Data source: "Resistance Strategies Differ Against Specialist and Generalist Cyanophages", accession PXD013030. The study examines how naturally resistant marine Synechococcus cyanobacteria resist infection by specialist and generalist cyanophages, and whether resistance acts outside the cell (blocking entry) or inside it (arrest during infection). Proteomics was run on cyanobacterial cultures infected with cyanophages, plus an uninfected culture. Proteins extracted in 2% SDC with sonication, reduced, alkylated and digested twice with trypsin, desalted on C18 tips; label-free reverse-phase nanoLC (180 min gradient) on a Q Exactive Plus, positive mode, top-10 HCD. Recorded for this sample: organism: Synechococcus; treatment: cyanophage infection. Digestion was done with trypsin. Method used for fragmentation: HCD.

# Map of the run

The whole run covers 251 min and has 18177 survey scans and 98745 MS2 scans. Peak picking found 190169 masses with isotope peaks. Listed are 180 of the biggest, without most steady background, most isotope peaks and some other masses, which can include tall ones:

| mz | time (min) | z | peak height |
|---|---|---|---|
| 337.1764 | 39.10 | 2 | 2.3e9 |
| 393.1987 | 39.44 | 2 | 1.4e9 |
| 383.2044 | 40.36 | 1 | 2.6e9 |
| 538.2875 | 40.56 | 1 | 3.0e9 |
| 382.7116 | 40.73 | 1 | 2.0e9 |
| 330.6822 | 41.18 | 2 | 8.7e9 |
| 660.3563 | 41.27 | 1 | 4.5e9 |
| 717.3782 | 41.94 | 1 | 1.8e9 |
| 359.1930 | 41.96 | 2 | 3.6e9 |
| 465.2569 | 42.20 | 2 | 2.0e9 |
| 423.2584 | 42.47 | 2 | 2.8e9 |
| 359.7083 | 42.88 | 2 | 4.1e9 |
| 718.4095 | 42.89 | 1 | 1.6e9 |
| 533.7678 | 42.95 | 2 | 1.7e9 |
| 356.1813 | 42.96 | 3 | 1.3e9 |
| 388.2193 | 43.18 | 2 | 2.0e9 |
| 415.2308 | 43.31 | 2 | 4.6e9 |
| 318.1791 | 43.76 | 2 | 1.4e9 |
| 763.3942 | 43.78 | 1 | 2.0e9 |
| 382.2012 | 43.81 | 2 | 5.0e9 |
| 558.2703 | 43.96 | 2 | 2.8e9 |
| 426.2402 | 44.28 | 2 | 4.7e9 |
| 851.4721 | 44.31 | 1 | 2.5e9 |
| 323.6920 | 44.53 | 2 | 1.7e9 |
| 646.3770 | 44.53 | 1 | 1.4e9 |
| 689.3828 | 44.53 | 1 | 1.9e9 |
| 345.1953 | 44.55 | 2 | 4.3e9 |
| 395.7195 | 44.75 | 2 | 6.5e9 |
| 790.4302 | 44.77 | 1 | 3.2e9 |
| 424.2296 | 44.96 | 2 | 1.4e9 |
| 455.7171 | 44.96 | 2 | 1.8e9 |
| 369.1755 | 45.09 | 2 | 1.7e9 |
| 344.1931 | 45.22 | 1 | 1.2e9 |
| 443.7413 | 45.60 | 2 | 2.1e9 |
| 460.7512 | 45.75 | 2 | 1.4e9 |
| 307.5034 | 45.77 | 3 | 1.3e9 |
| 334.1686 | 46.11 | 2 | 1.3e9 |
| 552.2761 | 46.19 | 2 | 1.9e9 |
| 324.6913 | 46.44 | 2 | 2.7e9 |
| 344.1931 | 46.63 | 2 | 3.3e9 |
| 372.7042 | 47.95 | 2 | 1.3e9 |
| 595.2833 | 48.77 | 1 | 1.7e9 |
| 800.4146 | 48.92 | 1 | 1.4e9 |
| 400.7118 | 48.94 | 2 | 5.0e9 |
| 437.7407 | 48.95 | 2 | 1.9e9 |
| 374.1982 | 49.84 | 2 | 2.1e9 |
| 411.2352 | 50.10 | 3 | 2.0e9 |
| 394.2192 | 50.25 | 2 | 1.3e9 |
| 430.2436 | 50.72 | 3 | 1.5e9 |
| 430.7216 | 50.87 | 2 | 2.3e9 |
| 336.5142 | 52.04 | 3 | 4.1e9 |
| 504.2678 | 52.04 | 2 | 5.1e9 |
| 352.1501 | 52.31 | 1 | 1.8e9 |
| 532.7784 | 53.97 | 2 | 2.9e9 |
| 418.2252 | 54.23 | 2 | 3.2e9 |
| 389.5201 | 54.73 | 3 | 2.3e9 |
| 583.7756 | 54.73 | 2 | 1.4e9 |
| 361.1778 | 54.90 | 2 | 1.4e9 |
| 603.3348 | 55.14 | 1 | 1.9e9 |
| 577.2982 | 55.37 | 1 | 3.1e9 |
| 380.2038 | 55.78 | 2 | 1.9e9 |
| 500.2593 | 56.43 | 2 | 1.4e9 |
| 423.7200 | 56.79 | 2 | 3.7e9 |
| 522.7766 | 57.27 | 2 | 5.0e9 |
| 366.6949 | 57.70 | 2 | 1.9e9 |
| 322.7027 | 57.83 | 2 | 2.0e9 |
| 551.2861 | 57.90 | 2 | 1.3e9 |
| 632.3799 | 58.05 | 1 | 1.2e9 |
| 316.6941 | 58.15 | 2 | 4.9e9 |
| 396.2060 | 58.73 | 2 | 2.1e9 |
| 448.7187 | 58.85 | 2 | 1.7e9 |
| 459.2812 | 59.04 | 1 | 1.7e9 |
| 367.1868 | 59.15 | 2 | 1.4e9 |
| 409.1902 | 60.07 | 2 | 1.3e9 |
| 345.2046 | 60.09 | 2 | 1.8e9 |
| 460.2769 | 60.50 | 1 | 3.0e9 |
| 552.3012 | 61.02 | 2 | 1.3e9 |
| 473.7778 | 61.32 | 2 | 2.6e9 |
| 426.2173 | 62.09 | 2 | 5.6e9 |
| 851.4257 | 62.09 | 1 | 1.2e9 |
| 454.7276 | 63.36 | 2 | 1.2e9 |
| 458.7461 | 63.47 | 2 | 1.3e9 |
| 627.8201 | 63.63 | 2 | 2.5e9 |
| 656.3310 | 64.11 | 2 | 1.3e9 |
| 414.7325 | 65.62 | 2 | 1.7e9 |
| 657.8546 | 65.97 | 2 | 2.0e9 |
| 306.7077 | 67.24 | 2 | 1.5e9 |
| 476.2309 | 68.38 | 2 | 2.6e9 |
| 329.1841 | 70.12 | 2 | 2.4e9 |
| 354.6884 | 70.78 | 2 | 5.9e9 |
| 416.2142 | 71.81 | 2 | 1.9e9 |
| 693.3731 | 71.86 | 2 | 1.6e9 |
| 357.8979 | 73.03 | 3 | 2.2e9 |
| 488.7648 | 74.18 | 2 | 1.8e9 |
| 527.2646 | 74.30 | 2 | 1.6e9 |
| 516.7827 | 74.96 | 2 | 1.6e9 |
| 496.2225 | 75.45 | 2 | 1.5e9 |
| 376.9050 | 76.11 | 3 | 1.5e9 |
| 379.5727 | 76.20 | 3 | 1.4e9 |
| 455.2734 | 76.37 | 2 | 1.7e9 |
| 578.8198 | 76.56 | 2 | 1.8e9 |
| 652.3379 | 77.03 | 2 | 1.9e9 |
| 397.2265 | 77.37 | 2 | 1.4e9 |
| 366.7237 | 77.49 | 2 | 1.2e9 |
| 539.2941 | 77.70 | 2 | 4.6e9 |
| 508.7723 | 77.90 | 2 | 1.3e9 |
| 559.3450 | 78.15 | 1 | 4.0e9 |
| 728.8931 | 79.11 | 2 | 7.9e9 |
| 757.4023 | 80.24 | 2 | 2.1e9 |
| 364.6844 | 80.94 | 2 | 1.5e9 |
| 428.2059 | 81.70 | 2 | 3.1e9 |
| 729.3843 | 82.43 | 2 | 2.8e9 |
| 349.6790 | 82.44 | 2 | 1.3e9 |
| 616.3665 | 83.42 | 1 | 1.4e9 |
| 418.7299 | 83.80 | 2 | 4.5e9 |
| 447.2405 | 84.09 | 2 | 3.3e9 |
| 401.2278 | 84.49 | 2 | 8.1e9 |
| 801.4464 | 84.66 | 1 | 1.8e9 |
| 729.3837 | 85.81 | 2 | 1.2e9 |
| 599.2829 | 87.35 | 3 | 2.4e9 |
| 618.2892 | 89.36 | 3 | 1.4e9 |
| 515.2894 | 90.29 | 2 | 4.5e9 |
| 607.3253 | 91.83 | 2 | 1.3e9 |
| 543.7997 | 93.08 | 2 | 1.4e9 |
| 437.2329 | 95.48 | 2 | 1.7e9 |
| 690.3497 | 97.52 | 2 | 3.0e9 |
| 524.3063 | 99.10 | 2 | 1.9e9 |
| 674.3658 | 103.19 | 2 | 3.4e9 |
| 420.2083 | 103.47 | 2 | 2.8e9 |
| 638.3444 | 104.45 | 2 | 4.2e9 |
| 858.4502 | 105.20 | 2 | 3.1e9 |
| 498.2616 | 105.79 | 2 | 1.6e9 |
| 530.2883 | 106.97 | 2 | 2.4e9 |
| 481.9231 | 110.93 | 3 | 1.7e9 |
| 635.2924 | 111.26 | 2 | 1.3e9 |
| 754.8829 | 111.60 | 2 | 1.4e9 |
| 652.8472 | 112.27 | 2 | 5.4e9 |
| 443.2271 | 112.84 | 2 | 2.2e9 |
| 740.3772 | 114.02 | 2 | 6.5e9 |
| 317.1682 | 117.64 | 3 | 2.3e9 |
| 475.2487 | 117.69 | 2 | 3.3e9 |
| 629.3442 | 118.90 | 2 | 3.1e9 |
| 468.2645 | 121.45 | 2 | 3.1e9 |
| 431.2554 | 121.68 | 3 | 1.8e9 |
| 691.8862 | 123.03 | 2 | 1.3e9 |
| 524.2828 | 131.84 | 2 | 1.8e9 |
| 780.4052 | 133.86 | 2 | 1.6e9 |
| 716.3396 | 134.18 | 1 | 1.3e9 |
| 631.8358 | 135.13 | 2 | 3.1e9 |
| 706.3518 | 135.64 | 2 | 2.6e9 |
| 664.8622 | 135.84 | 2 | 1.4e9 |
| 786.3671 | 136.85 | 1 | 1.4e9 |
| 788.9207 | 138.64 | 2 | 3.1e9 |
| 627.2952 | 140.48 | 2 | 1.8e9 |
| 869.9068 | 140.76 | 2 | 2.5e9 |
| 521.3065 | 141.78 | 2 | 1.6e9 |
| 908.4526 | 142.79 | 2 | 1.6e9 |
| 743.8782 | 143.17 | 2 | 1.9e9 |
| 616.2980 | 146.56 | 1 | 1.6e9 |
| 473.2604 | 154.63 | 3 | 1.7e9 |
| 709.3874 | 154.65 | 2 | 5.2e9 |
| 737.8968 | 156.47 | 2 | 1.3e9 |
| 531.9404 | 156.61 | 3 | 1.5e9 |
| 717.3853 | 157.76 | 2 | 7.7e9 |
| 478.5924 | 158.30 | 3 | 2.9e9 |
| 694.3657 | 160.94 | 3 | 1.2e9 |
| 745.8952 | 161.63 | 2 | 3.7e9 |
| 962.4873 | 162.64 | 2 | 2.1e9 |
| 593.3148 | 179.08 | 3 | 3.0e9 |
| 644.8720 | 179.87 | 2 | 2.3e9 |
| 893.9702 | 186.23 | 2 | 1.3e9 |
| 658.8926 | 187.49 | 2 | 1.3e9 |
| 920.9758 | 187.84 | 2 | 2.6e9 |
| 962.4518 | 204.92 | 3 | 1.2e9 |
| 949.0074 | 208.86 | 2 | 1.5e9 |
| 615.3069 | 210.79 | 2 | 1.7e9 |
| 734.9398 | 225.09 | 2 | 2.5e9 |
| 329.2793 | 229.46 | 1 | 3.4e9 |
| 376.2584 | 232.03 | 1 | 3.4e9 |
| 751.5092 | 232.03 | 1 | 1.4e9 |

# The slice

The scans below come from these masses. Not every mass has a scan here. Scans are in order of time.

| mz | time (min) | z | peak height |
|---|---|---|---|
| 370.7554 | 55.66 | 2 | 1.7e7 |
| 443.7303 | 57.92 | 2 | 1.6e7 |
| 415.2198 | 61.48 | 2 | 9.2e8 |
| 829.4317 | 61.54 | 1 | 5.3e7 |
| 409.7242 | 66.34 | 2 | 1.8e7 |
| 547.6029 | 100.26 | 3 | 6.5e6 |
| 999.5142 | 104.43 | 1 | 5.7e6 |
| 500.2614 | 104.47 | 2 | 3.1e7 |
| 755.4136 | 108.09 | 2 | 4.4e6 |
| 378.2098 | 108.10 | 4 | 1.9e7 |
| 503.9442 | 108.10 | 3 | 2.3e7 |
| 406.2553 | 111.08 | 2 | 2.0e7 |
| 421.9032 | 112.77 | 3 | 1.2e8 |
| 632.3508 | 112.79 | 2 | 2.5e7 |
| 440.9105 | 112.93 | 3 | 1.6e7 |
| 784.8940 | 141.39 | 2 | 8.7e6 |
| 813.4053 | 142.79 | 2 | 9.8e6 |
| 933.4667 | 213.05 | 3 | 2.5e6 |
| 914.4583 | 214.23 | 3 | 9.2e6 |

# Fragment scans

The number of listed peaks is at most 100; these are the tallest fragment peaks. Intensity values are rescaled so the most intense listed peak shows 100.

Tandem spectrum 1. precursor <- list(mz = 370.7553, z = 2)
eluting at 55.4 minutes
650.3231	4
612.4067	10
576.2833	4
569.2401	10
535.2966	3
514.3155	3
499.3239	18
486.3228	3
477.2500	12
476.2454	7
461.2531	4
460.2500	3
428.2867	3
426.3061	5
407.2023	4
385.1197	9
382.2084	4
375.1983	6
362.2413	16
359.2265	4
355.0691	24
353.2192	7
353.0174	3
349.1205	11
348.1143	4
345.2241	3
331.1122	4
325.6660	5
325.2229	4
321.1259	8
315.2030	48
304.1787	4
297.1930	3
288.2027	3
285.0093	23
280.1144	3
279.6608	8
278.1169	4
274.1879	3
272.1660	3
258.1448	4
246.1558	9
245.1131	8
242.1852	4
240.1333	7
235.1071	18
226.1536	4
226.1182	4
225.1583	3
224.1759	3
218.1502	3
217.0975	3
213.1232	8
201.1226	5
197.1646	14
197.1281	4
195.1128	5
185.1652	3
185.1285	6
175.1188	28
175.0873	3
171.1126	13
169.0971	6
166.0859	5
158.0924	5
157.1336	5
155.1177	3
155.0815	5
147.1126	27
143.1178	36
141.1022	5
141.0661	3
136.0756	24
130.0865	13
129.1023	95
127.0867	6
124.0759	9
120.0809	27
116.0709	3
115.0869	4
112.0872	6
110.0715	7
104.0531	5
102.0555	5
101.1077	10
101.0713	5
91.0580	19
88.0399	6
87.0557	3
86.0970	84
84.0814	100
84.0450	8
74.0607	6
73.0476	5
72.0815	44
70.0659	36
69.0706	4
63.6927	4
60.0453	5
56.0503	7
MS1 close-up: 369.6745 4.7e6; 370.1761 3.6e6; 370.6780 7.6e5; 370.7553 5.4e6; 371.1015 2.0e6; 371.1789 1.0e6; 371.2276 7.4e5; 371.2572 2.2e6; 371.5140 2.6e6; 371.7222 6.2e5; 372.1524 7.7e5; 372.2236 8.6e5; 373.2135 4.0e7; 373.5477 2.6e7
Fragment ions: {"y1": 147.1126, "y2": 218.1502, "y3": 315.2030, "y4": 428.2867, "y5": 499.3239, "y6": 612.4067, "b2": 242.1852, "b4": 426.3061, "y1-H2O": 129.1023, "y1-NH3": 130.0865, "y2-NH3": 201.1226, "y3-H2O": 297.1930, "b2-H2O": 224.1759, "b2-NH3": 225.1583, "a1": 101.1077, "prec-NH3++": 362.2413, "internal AIPA": 353.2192, "Imm-P": 70.0659, "Imm-K-NH3": 84.0814, "Imm-L/I": 86.0970}
Call: KIAIPAK (confident, 99%)

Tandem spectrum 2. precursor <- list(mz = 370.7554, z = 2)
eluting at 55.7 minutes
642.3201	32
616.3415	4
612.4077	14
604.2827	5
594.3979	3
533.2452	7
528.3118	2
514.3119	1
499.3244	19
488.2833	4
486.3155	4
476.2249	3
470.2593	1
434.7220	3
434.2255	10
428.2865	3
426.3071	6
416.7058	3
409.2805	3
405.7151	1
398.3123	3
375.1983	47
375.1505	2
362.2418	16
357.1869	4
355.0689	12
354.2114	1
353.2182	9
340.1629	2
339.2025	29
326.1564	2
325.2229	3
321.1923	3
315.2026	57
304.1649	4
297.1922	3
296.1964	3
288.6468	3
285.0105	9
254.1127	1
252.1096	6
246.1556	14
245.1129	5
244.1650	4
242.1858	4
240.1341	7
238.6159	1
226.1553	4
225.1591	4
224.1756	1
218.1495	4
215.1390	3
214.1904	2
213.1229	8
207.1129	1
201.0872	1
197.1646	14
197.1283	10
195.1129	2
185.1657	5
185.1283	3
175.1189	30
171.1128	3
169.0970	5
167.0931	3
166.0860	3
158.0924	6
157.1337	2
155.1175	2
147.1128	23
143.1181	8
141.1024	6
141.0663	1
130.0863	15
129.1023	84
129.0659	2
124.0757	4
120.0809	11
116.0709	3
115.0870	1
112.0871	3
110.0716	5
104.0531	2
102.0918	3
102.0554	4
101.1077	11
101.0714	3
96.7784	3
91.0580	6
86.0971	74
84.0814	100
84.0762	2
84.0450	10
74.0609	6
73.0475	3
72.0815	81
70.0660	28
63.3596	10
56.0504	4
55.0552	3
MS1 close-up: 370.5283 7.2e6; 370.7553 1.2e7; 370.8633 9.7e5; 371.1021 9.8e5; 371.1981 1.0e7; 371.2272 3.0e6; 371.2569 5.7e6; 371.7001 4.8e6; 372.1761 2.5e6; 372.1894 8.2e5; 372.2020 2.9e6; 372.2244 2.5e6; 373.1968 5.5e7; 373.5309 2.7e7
Same precursor as scan 1 and at about the same time. Shared peaks include scan 1's b2, b4, y1, y2, y3, y4, y5 and y6.
Fragment ions: {"y1": 147.1128, "y2": 218.1495, "y3": 315.2026, "y4": 428.2865, "y5": 499.3244, "y6": 612.4077, "b2": 242.1858, "b4": 426.3071, "b6": 594.3979, "y1-H2O": 129.1023, "y1-NH3": 130.0863, "y3-H2O": 297.1922, "b2-H2O": 224.1756, "b2-NH3": 225.1591, "b3-NH3": 296.1964, "b4-NH3": 409.2805, "a1": 101.1077, "a2": 214.1904, "a4": 398.3123, "prec-NH3++": 362.2418, "internal AIPA": 353.2182, "Imm-P": 70.0660, "Imm-K-NH3": 84.0814, "Imm-L/I": 86.0971}
Call: KIAIPAK (confident, 99%)

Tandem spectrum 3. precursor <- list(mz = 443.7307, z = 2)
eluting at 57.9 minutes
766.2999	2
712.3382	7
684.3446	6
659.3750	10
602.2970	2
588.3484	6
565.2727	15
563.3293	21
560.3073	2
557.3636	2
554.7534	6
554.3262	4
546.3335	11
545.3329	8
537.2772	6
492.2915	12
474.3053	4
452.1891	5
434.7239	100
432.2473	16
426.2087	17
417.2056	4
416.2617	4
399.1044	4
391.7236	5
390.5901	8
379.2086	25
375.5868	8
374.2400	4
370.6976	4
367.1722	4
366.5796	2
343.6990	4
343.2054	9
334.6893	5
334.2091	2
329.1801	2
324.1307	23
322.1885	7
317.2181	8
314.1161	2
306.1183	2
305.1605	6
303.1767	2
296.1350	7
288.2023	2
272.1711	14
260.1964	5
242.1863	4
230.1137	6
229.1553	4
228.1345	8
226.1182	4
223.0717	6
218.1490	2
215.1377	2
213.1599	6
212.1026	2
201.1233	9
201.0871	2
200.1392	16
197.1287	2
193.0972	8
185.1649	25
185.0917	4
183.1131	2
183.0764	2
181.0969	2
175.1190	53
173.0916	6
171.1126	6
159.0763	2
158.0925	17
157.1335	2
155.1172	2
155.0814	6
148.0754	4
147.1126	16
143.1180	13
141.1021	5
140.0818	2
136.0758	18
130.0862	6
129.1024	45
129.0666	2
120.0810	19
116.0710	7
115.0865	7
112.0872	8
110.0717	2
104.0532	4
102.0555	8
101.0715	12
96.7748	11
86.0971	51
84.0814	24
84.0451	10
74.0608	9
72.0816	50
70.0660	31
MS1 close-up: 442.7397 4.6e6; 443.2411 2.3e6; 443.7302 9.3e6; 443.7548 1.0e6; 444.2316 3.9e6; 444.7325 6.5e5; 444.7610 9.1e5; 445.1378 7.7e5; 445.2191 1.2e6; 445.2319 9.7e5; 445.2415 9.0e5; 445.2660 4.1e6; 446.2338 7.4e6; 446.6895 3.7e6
Fragment ions: {"y1": 175.1190, "y2": 322.1885, "y4": 492.2915, "y5": 563.3293, "y6++": 379.2086, "b2": 324.1307, "b4": 452.1891, "b5": 565.2727, "b6": 712.3382, "y1-NH3": 158.0925, "y2-NH3": 305.1605, "y6-NH3++": 370.6976, "b2-H2O": 306.1183, "a1": 102.0555, "a2": 296.1350, "a3": 367.1722, "a5": 537.2772, "a6": 684.3446, "prec-H2O++": 434.7239, "Imm-E-H2O": 84.0451, "Imm-L/I": 86.0971, "Imm-H": 110.0717, "Imm-R-NH3": 112.0872, "Imm-F": 120.0810}
Call: EH(cam)AGLFR (doubtful, 30%) / something unlisted (leaning, 70%)

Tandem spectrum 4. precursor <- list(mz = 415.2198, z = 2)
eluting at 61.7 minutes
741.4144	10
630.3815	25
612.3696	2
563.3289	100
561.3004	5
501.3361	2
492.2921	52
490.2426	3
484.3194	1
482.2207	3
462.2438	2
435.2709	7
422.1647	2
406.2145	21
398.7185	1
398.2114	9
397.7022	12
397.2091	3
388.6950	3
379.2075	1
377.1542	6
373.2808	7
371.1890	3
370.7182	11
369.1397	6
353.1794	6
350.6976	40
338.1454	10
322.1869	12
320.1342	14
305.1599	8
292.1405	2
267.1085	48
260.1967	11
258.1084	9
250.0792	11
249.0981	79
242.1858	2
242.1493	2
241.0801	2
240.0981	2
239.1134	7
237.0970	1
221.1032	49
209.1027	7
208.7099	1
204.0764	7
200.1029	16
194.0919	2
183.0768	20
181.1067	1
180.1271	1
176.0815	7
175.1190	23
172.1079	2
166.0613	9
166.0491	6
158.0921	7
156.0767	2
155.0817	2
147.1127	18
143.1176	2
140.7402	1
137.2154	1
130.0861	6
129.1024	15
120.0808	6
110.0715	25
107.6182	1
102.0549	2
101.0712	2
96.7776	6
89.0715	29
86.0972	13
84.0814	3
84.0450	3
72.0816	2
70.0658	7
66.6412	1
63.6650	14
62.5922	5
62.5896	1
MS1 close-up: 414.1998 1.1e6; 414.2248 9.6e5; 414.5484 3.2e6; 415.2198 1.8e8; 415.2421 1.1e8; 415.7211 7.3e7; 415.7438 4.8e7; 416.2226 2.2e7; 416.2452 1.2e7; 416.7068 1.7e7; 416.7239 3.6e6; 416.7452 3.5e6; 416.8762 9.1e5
Fragment ions: {"y1": 175.1190, "y2": 322.1869, "y3": 435.2709, "y4": 492.2921, "y5": 563.3289, "y6++": 350.6976, "b2": 267.1085, "b3": 338.1454, "y1-NH3": 158.0921, "y2-NH3": 305.1599, "b2-H2O": 249.0981, "b3-H2O": 320.1342, "b4-H2O": 377.1542, "b5-H2O": 490.2426, "a1": 102.0549, "a2": 239.1134, "prec-H2O++": 406.2145, "internal HA-CO": 181.1067, "internal HA": 209.1027, "internal AGL": 242.1493, "internal HAGL": 379.2075, "Imm-E-H2O": 84.0450, "Imm-L/I": 86.0972, "Imm-H": 110.0715, "Imm-F": 120.0808}
Call: EHAGLFR (confident, 99%)

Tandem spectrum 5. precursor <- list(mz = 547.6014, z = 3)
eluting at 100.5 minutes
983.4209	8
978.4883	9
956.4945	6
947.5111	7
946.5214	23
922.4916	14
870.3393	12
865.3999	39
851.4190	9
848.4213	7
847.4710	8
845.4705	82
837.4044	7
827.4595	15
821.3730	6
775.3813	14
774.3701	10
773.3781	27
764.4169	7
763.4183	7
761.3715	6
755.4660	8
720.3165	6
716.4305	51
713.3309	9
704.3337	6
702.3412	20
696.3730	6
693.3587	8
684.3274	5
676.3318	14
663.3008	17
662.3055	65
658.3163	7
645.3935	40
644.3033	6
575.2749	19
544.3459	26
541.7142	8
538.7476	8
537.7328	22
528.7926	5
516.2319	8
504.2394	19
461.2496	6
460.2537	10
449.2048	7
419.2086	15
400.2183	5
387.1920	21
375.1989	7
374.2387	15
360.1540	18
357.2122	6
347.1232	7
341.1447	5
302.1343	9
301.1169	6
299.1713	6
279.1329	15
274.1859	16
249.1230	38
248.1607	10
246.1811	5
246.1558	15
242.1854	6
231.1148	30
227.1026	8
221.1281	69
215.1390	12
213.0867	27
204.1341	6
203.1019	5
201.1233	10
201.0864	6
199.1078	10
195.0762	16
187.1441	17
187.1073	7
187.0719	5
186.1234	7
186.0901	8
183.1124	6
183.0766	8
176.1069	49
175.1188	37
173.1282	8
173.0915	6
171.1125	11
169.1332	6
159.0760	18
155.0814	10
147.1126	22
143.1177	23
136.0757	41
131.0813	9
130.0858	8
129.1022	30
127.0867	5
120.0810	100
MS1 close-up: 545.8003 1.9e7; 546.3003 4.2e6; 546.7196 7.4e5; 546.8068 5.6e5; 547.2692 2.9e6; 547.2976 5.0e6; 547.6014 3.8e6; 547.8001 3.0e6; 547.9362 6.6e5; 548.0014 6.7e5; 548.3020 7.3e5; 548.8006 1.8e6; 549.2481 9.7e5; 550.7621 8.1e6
Fragment ions: nothing assigned
Call: no confident match

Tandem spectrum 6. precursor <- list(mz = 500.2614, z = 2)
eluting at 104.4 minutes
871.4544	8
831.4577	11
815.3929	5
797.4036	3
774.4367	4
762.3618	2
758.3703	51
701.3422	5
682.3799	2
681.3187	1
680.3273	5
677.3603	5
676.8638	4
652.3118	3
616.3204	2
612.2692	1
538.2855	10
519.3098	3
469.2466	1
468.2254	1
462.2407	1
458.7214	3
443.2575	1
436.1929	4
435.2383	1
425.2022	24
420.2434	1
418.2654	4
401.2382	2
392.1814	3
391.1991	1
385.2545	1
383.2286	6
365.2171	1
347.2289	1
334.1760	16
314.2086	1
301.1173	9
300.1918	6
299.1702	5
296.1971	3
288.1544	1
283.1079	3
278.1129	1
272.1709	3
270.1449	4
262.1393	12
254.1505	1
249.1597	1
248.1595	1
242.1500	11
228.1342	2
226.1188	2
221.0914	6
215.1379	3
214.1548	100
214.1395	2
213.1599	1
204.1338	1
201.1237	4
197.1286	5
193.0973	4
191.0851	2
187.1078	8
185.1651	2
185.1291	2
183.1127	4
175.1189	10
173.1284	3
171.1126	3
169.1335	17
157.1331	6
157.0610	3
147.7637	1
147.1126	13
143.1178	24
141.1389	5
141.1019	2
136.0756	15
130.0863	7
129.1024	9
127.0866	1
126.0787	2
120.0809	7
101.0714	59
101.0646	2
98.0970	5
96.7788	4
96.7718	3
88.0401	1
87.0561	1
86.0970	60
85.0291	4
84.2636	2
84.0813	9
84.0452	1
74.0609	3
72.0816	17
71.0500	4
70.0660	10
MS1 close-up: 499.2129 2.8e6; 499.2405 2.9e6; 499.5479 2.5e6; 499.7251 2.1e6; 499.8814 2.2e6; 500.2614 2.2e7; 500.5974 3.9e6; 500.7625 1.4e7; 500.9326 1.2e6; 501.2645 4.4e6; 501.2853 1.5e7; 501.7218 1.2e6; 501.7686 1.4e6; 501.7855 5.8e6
Fragment ions: {"y1": 147.1126, "y2": 262.1393, "y3": 425.2022, "y4": 538.2855, "y5": 701.3422, "y6": 758.3703, "y7": 871.4544, "b2": 242.1500, "b3": 299.1702, "y1-H2O": 129.1024, "y1-NH3": 130.0863, "a1": 101.0714, "a2": 214.1548, "internal LG-CO": 143.1178, "internal LG": 171.1126, "internal GY-CO": 193.0973, "internal GY": 221.0914, "internal LGY": 334.1760, "internal IYD": 392.1814, "Imm-K-NH3": 84.0813, "Imm-L/I": 86.0970, "Imm-D": 88.0401, "Imm-Y": 136.0756}
Call: (cam)-ALGYIYDK (fairly confident, 85%) / something unlisted (doubtful, 15%)

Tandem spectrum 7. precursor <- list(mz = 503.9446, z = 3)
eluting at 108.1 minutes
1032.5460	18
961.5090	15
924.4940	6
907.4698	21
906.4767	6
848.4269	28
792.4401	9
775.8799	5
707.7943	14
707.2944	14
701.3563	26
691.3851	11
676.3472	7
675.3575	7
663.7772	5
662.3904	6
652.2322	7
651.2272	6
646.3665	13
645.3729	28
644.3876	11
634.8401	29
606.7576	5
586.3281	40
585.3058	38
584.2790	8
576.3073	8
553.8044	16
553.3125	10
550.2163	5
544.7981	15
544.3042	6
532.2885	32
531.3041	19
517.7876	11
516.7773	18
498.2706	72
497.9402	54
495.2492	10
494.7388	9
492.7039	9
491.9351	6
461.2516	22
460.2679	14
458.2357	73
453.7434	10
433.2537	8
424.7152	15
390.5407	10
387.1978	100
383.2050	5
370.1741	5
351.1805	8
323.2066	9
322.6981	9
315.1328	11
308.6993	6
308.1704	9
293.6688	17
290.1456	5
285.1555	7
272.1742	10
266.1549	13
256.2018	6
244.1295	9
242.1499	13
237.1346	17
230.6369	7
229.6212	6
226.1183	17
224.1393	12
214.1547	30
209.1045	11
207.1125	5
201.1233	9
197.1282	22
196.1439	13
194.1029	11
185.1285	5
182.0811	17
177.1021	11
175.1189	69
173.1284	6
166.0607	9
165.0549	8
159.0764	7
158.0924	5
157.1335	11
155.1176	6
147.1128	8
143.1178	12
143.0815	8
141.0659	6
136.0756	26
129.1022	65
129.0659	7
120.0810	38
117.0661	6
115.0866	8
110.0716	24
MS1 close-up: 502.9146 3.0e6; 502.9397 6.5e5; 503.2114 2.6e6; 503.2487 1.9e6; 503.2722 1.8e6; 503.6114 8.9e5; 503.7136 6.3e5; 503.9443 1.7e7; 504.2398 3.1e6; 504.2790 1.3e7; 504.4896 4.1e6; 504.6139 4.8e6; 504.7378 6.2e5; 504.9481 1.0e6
Fragment ions: {"y1": 175.1189, "y2": 290.1456, "y3": 387.1978, "y3++": 194.1029, "y4": 458.2357, "y4++": 229.6212, "y5": 586.3281, "y5++": 293.6688, "y6": 701.3563, "y6++": 351.1805, "y7": 848.4269, "y7++": 424.7152, "y8": 961.5090, "y9": 1032.5460, "y9++": 516.7773, "y10++": 585.3058, "y10+++": 390.5407, "y11++": 634.8401, "y12++": 691.3851, "b2": 242.1499, "b8": 924.4940, "y1-NH3": 158.0924, "y3-NH3": 370.1741, "y5-NH3++": 285.1555, "b2-H2O": 224.1393, "b3-H2O": 323.2066, "b4-H2O": 460.2679, "b4-NH3": 461.2516, "b4-H2O++": 230.6369, "b5-H2O": 531.3041, "b5-NH3": 532.2885, "b5-H2O++": 266.1549, "b6-H2O": 644.3876, "b6-NH3": 645.3729, "b6-H2O++": 322.6981, "b7-NH3": 792.4401, "b8-H2O": 906.4767, "b8-NH3": 907.4698, "b8-H2O++": 453.7434, "b9-H2O++": 517.7876, "b10-H2O++": 553.3125, "b10-NH3++": 553.8044, "a2": 214.1547, "prec-H2O+++": 497.9402, "prec-NH3+++": 498.2706, "internal AL-CO": 157.1335, "internal AL": 185.1285, "internal HA": 209.1045, "internal VH": 237.1346, "internal DK": 244.1295, "internal VHA": 308.1704, "Imm-H": 110.0716, "Imm-F": 120.0810}
Call: QLVHALFDKAPDR (confident, 99%)

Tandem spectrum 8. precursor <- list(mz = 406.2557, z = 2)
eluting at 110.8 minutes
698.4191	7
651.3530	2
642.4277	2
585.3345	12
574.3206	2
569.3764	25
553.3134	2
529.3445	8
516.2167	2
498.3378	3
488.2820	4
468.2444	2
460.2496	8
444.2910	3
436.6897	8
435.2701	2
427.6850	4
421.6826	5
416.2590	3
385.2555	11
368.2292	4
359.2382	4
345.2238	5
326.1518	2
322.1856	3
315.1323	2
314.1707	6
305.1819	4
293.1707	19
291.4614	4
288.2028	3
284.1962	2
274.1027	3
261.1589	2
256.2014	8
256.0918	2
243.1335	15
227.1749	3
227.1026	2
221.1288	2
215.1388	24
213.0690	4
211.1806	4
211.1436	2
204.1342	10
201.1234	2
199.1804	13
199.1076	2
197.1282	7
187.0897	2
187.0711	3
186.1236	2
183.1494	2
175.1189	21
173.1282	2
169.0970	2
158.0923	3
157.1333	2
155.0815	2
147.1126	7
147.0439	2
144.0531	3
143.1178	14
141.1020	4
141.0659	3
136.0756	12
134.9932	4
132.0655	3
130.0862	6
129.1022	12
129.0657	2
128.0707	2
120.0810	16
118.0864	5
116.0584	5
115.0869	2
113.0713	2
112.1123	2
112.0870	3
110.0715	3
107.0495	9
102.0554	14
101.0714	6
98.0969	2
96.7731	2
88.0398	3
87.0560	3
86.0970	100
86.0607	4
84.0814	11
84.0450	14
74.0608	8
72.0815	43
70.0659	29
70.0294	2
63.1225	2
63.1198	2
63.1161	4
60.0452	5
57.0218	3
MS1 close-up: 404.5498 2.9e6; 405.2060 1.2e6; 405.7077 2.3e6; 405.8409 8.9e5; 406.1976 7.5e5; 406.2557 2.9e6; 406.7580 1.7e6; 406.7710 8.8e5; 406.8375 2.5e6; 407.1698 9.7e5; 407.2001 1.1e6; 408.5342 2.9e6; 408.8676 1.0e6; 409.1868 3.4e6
Fragment ions: {"y1": 175.1189, "y2": 288.2028, "y3": 385.2555, "y4": 498.3378, "y5": 569.3764, "y6": 698.4191, "b2": 243.1335, "b3": 314.1707, "y1-NH3": 158.0923, "y3-NH3": 368.2292, "a2": 215.1388, "Imm-P": 70.0659, "Imm-E-H2O": 84.0450, "Imm-L/I": 86.0970, "Imm-E": 102.0554, "Imm-R-NH3": 112.0870}
Call: LEALPLR (confident, 99%)

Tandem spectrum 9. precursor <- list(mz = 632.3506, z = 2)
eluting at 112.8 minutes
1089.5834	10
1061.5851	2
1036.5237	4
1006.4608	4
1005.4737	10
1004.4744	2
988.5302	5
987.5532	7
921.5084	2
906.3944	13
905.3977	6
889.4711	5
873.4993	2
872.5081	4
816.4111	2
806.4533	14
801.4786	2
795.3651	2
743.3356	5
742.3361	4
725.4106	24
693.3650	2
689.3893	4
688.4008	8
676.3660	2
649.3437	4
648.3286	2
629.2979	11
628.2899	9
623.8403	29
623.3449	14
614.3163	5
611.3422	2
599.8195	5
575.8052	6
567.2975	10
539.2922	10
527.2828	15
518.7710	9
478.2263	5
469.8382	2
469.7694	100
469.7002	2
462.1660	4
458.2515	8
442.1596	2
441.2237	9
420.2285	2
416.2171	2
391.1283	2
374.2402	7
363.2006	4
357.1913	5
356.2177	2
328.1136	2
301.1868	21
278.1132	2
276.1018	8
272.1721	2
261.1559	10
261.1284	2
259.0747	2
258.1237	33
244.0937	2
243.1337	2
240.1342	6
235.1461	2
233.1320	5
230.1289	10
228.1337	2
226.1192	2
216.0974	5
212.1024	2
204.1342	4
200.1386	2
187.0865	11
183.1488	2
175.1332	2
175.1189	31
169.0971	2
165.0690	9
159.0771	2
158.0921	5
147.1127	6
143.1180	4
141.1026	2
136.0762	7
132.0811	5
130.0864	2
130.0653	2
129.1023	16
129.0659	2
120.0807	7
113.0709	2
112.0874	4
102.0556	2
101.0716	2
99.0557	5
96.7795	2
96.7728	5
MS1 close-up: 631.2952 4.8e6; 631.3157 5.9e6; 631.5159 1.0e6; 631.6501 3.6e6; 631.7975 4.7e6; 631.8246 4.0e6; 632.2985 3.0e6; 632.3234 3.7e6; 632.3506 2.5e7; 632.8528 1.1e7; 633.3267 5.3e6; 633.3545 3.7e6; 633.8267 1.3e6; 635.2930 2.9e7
Fragment ions: {"y1": 175.1189, "y3": 458.2515, "y6": 725.4106, "y8++": 469.7694, "y9++": 527.2828, "y10++": 575.8052, "b5": 539.2922, "b8": 806.4533, "b10": 1089.5834, "y1-NH3": 158.0921, "y3-NH3": 441.2237, "y8-NH3": 921.5084, "y9-NH3": 1036.5237, "y9-NH3++": 518.7710, "y10-NH3++": 567.2975, "a2": 183.1488, "a10": 1061.5851, "prec-H2O++": 623.3449, "prec-NH3++": 623.8403, "internal PA-CO": 141.1026, "internal PA": 169.0971, "Imm-R-NH3": 112.0874}
Call: LPDGRPAVPWR (confident, 98%)

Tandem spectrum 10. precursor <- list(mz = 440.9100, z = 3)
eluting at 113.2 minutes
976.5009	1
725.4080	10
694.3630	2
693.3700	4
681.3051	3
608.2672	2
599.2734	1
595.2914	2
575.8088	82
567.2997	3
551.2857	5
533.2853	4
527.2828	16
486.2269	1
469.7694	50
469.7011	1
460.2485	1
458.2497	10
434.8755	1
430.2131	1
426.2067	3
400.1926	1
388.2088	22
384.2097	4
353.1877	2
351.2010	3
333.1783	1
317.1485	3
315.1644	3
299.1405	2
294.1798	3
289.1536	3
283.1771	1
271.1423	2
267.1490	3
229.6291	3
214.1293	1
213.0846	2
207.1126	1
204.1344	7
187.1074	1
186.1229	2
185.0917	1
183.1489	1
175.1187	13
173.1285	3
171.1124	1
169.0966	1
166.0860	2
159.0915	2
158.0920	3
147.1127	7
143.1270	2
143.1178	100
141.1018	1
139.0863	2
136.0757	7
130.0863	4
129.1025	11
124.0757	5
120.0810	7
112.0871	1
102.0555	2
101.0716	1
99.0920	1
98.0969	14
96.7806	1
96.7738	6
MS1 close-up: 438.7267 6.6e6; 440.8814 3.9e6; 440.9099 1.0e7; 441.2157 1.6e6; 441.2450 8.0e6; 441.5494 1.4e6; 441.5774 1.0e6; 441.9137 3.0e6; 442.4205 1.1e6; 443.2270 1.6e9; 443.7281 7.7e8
Compared with scan 9, this peptide measures about 57.02 Da heavier. The peaks in common include that scan's y1, y3, y6, y8++, y9++ and y10++.
Fragment ions: {"y1": 175.1187, "y3": 458.2497, "y3++": 229.6291, "y6": 725.4080, "y8++": 469.7694, "y9++": 527.2828, "y10++": 575.8088, "y10+++": 384.2097, "b1": 171.1124, "b6": 693.3700, "y1-NH3": 158.0920, "y10-NH3++": 567.2997, "a1": 143.1178, "internal PA-CO": 141.1018, "internal PA": 169.0966, "internal PD-CO": 185.0917, "internal PD": 213.0846, "internal GR": 214.1293, "internal PDGR": 426.2067, "Imm-R-NH3": 112.0871, "Imm-W": 159.0915}
Call: (cam)-LPDGRPAVPWR (fairly confident, 90%)

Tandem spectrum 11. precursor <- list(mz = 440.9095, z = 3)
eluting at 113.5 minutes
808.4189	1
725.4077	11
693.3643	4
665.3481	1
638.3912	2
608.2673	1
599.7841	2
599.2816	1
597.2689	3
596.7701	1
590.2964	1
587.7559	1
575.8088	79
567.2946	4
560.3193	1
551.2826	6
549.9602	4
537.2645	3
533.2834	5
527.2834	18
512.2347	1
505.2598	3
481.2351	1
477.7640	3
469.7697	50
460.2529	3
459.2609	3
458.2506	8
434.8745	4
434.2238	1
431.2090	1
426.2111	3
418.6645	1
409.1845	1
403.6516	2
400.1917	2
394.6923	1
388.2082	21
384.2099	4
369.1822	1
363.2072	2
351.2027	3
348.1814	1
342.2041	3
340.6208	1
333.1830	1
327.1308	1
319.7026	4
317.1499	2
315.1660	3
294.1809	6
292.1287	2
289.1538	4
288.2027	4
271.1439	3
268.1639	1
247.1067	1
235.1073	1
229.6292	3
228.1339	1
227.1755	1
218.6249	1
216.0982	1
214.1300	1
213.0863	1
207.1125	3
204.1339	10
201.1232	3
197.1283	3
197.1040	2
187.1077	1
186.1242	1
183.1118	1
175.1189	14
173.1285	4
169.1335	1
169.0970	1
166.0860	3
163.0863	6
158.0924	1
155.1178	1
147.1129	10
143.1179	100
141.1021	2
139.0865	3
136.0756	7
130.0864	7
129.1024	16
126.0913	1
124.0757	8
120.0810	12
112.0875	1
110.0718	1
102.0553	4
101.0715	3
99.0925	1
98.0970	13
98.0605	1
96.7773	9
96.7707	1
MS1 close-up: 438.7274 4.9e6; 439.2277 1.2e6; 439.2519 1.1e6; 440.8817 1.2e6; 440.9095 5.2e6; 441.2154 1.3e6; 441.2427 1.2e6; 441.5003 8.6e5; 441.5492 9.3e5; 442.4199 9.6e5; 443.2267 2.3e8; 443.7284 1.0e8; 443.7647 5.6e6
Same precursor as scan 10 and at about the same time. Recurring here: scan 10's y1, y3, y3++, y6, y8++, y9++, y10++ and y10+++.
Fragment ions: {"y1": 175.1189, "y3": 458.2506, "y3++": 229.6292, "y6": 725.4077, "y6++": 363.2072, "y8++": 469.7697, "y9++": 527.2834, "y10++": 575.8088, "y10+++": 384.2099, "b2": 268.1639, "b6": 693.3643, "y1-NH3": 158.0924, "y10-NH3++": 567.2946, "a1": 143.1179, "internal PA-CO": 141.1021, "internal PA": 169.0970, "internal VP-CO": 169.1335, "internal VP": 197.1283, "internal PD": 213.0863, "internal GR": 214.1300, "internal PDGR": 426.2111, "Imm-R-NH3": 112.0875}
Call: (cam)-LPDGRPAVPWR (fairly confident, 85%) / something unlisted (doubtful, 15%)

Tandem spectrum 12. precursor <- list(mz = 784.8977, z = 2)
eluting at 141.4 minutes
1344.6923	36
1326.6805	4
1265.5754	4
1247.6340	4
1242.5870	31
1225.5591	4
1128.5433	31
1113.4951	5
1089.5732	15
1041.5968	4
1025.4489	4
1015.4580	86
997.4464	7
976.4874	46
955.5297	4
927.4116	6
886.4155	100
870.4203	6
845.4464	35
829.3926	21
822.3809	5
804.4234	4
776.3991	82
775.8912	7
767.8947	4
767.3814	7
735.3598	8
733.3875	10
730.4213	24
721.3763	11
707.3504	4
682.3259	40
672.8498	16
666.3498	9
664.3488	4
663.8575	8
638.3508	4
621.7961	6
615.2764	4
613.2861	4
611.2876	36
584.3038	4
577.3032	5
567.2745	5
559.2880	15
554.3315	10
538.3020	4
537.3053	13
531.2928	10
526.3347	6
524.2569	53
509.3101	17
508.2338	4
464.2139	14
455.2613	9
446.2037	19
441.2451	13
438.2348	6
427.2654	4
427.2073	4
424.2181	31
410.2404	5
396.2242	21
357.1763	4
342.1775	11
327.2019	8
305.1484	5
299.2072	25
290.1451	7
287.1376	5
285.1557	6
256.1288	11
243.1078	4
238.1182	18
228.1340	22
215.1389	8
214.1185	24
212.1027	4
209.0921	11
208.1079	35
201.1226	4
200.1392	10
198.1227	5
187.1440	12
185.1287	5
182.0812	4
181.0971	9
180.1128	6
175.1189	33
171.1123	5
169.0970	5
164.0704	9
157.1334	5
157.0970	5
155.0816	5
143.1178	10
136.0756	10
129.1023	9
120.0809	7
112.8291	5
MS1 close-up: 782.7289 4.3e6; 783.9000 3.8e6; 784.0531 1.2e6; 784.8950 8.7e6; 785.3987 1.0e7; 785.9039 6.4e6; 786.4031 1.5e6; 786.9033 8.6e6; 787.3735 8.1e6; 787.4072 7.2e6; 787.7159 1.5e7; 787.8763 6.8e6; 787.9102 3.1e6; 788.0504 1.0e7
Fragment ions: {"y1": 175.1189, "y2": 290.1451, "y3": 427.2073, "y4": 524.2569, "y5": 611.2876, "y6": 682.3259, "y7": 829.3926, "y8": 886.4155, "y9": 1015.4580, "y9++": 508.2338, "y10": 1128.5433, "y11": 1242.5870, "y11++": 621.7961, "y14++": 735.3598, "b2": 157.0970, "b3": 214.1185, "b4": 327.2019, "b5": 441.2451, "b6": 554.3315, "y9-H2O": 997.4464, "y11-NH3": 1225.5591, "y11-NH3++": 613.2861, "b5-NH3": 424.2181, "b6-NH3": 537.3053, "b7-NH3": 666.3498, "a2": 129.1023, "a4": 299.2072, "a6": 526.3347, "prec-H2O++": 775.8912, "internal GL-CO": 143.1178, "internal GL": 171.1123, "internal LN-CO": 200.1392, "internal LN": 228.1340, "internal ASP-H2O": 238.1182, "internal ASP": 256.1288, "internal GLN": 285.1557, "internal GGLN": 342.1775, "internal NLE": 357.1763, "Imm-F": 120.0809}
Call: VGGLNLEGFASPHDR (confident, 99%)

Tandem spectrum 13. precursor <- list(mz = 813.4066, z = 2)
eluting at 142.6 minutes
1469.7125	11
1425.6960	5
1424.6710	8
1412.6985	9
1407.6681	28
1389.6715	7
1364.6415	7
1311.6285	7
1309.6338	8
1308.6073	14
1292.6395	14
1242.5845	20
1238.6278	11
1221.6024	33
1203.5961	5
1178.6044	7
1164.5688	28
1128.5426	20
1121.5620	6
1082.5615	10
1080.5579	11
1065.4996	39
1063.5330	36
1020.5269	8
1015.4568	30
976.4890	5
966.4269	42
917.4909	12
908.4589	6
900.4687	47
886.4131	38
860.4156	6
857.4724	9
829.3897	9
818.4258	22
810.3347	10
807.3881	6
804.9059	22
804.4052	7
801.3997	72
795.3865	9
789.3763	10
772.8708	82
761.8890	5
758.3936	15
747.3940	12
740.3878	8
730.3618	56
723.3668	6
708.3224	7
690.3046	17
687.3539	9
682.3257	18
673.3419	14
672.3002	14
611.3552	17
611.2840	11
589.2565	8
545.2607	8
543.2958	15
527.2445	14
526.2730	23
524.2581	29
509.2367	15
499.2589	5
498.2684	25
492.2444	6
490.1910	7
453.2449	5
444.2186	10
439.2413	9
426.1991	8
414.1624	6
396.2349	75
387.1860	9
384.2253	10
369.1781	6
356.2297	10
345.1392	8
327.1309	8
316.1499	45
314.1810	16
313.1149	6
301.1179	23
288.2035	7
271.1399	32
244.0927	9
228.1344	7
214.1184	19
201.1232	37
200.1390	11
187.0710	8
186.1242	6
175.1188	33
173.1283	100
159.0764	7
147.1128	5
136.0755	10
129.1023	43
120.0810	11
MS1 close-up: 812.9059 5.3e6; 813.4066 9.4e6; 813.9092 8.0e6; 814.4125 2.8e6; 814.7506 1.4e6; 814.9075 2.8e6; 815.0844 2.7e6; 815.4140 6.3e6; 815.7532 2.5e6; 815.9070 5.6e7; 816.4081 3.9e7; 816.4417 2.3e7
Against scan 12, this peptide measures about 57.02 Da heavier. Recurring here: scan 12's y4, y5, y6, y7, y8, y9, y10 and y11. Shifted by that mass: scan 12's b2 to 214.1184, b3 to 271.1399, b4 to 384.2253, b5 to 498.2684, b6 to 611.3552.
Fragment ions: {"y1": 175.1188, "y4": 524.2581, "y5": 611.2840, "y6": 682.3257, "y7": 829.3897, "y8": 886.4131, "y9": 1015.4568, "y10": 1128.5426, "y11": 1242.5845, "y13": 1412.6985, "y14": 1469.7125, "b2": 214.1184, "b3": 271.1399, "b4": 384.2253, "b5": 498.2684, "b6": 611.3552, "b7": 740.3878, "b7-NH3": 723.3668, "a1": 129.1023, "a2": 186.1242, "a4": 356.2297, "prec-H2O++": 804.4052, "internal GGL": 228.1344, "Imm-F": 120.0810}
Call: (cam)-VGGLNLEGFASPHDR (leaning, 80%) / something unlisted (doubtful, 20%)

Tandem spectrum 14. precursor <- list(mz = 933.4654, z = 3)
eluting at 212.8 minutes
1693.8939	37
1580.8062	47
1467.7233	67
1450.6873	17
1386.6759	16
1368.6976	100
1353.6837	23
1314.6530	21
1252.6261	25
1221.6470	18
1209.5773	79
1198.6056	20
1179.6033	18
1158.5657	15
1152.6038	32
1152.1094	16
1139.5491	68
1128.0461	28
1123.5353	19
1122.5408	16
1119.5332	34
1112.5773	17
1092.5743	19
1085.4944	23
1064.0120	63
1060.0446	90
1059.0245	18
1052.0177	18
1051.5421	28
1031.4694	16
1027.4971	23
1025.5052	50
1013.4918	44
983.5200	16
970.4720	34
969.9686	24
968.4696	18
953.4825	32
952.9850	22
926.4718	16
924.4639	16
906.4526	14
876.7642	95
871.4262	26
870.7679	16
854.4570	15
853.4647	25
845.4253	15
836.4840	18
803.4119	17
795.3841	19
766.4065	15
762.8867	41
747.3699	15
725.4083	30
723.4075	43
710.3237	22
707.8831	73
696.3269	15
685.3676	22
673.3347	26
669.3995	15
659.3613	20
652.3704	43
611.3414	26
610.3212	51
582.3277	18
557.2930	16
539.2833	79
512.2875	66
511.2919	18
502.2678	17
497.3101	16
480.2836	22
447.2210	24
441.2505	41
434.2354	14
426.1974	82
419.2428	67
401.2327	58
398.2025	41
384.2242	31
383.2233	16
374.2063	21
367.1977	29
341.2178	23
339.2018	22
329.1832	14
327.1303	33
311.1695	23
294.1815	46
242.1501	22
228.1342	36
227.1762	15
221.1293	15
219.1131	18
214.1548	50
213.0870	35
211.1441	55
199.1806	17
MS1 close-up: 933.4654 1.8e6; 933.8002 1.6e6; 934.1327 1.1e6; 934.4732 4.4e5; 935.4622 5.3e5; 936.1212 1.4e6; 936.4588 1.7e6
Fragment ions: {"y14++": 795.3841, "y16++": 926.4718, "y17++": 969.9686, "y18++": 1013.4918, "y19++": 1064.0120, "y20++": 1128.0461, "y21++": 1209.5773, "y23++": 1314.6530, "y23+++": 876.7642, "y20-NH3++": 1119.5332, "y17++ 13C": 970.4720}
Call: AVPIYQTSSYVFNDAEH(cam)GANLFGLK (doubtful, 20%) / AVPIYQTSSYVFND(cam)AEHGANLFGLK (doubtful, 5%) / AVPIYQTSSYVFNDAE(cam)HGANLFGLK (doubtful, 5%) / something unlisted (leaning, 70%)
Positional isomers that this scan does not fully resolve.

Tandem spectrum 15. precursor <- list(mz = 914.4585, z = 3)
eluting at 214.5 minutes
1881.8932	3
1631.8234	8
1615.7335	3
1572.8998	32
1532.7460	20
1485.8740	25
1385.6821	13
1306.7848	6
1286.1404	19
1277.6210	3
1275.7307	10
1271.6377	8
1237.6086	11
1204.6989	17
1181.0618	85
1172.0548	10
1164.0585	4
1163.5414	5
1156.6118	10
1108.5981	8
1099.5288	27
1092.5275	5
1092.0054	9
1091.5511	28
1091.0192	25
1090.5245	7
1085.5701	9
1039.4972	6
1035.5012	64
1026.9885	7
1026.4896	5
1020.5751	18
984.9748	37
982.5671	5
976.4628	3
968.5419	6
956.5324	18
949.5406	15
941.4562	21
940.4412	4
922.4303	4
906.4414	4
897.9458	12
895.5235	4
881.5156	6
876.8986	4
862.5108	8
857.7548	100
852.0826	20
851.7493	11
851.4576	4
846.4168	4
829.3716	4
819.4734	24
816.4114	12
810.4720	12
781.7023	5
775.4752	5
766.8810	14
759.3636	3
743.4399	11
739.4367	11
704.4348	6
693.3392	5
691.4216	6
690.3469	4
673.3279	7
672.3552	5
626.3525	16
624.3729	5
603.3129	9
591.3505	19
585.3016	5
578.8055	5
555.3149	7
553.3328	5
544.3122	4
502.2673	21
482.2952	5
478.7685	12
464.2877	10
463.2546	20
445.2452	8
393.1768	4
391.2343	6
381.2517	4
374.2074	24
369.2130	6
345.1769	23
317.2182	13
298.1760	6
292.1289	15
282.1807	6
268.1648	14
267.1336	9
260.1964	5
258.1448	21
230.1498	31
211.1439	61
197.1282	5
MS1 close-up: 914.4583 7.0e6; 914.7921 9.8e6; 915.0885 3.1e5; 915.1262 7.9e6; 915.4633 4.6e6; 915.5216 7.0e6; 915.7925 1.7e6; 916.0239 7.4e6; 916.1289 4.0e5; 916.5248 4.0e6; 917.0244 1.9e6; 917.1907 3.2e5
Fragment ions: {"y2": 260.1964, "y3": 317.2182, "y4": 464.2877, "y6": 691.4216, "y8": 819.4734, "y9": 956.5324, "y9++": 478.7685, "y10": 1085.5701, "y11": 1156.6118, "y11++": 578.8055, "y12": 1271.6377, "y13": 1385.6821, "y13++": 693.3392, "y14": 1532.7460, "y14++": 766.8810, "y15": 1631.8234, "y15++": 816.4114, "y16++": 897.9458, "y17": 1881.8932, "y17++": 941.4562, "y18++": 984.9748, "y19++": 1035.5012, "y20++": 1099.5288, "y21++": 1181.0618, "y22++": 1237.6086, "y23++": 1286.1404, "y23+++": 857.7548, "b3": 268.1648, "b4": 381.2517, "b5": 544.3122, "y18-NH3++": 976.4628, "y19-H2O++": 1026.4896, "y19-NH3++": 1026.9885, "y20-H2O++": 1090.5245, "y20-NH3++": 1091.0192, "y21-H2O++": 1172.0548, "y23-NH3++": 1277.6210, "b10-H2O": 1092.5275, "internal VP": 197.1282, "internal PI": 211.1439, "internal YQ": 292.1289, "internal PIY": 374.2074, "internal YQT": 393.1768, "internal PIYQ": 502.2673, "internal PIYQT": 603.3129, "internal PIYQTS": 690.3469}
Call: AVPIYQTSSYVFNDAEHGANLFGLK (confident, 99%)

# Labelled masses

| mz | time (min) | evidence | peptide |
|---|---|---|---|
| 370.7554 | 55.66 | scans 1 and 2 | KIAIPAK |
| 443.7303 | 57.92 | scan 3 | EH(cam)AGLFR (only a guess) |
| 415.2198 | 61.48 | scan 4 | EHAGLFR |
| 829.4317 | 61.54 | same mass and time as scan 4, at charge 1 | EHAGLFR |
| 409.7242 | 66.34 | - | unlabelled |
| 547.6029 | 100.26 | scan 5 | unlabelled |
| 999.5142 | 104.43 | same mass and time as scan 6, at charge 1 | (cam)-ALGYIYDK |
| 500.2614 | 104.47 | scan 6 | (cam)-ALGYIYDK |
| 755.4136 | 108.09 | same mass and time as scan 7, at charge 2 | QLVHALFDKAPDR |
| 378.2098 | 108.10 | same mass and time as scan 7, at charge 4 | QLVHALFDKAPDR |
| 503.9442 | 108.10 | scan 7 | QLVHALFDKAPDR |
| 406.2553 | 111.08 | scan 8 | LEALPLR |
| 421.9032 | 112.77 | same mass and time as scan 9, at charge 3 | LPDGRPAVPWR |
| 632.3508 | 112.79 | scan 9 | LPDGRPAVPWR |
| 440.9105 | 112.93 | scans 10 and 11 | (cam)-LPDGRPAVPWR |
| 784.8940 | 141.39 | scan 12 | VGGLNLEGFASPHDR |
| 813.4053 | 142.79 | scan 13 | (cam)-VGGLNLEGFASPHDR (uncertain) |
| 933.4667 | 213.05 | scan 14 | AVPIYQTSSYVFNDAEH(cam)GANLFGLK (only a guess) |
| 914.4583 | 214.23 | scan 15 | AVPIYQTSSYVFNDAEHGANLFGLK |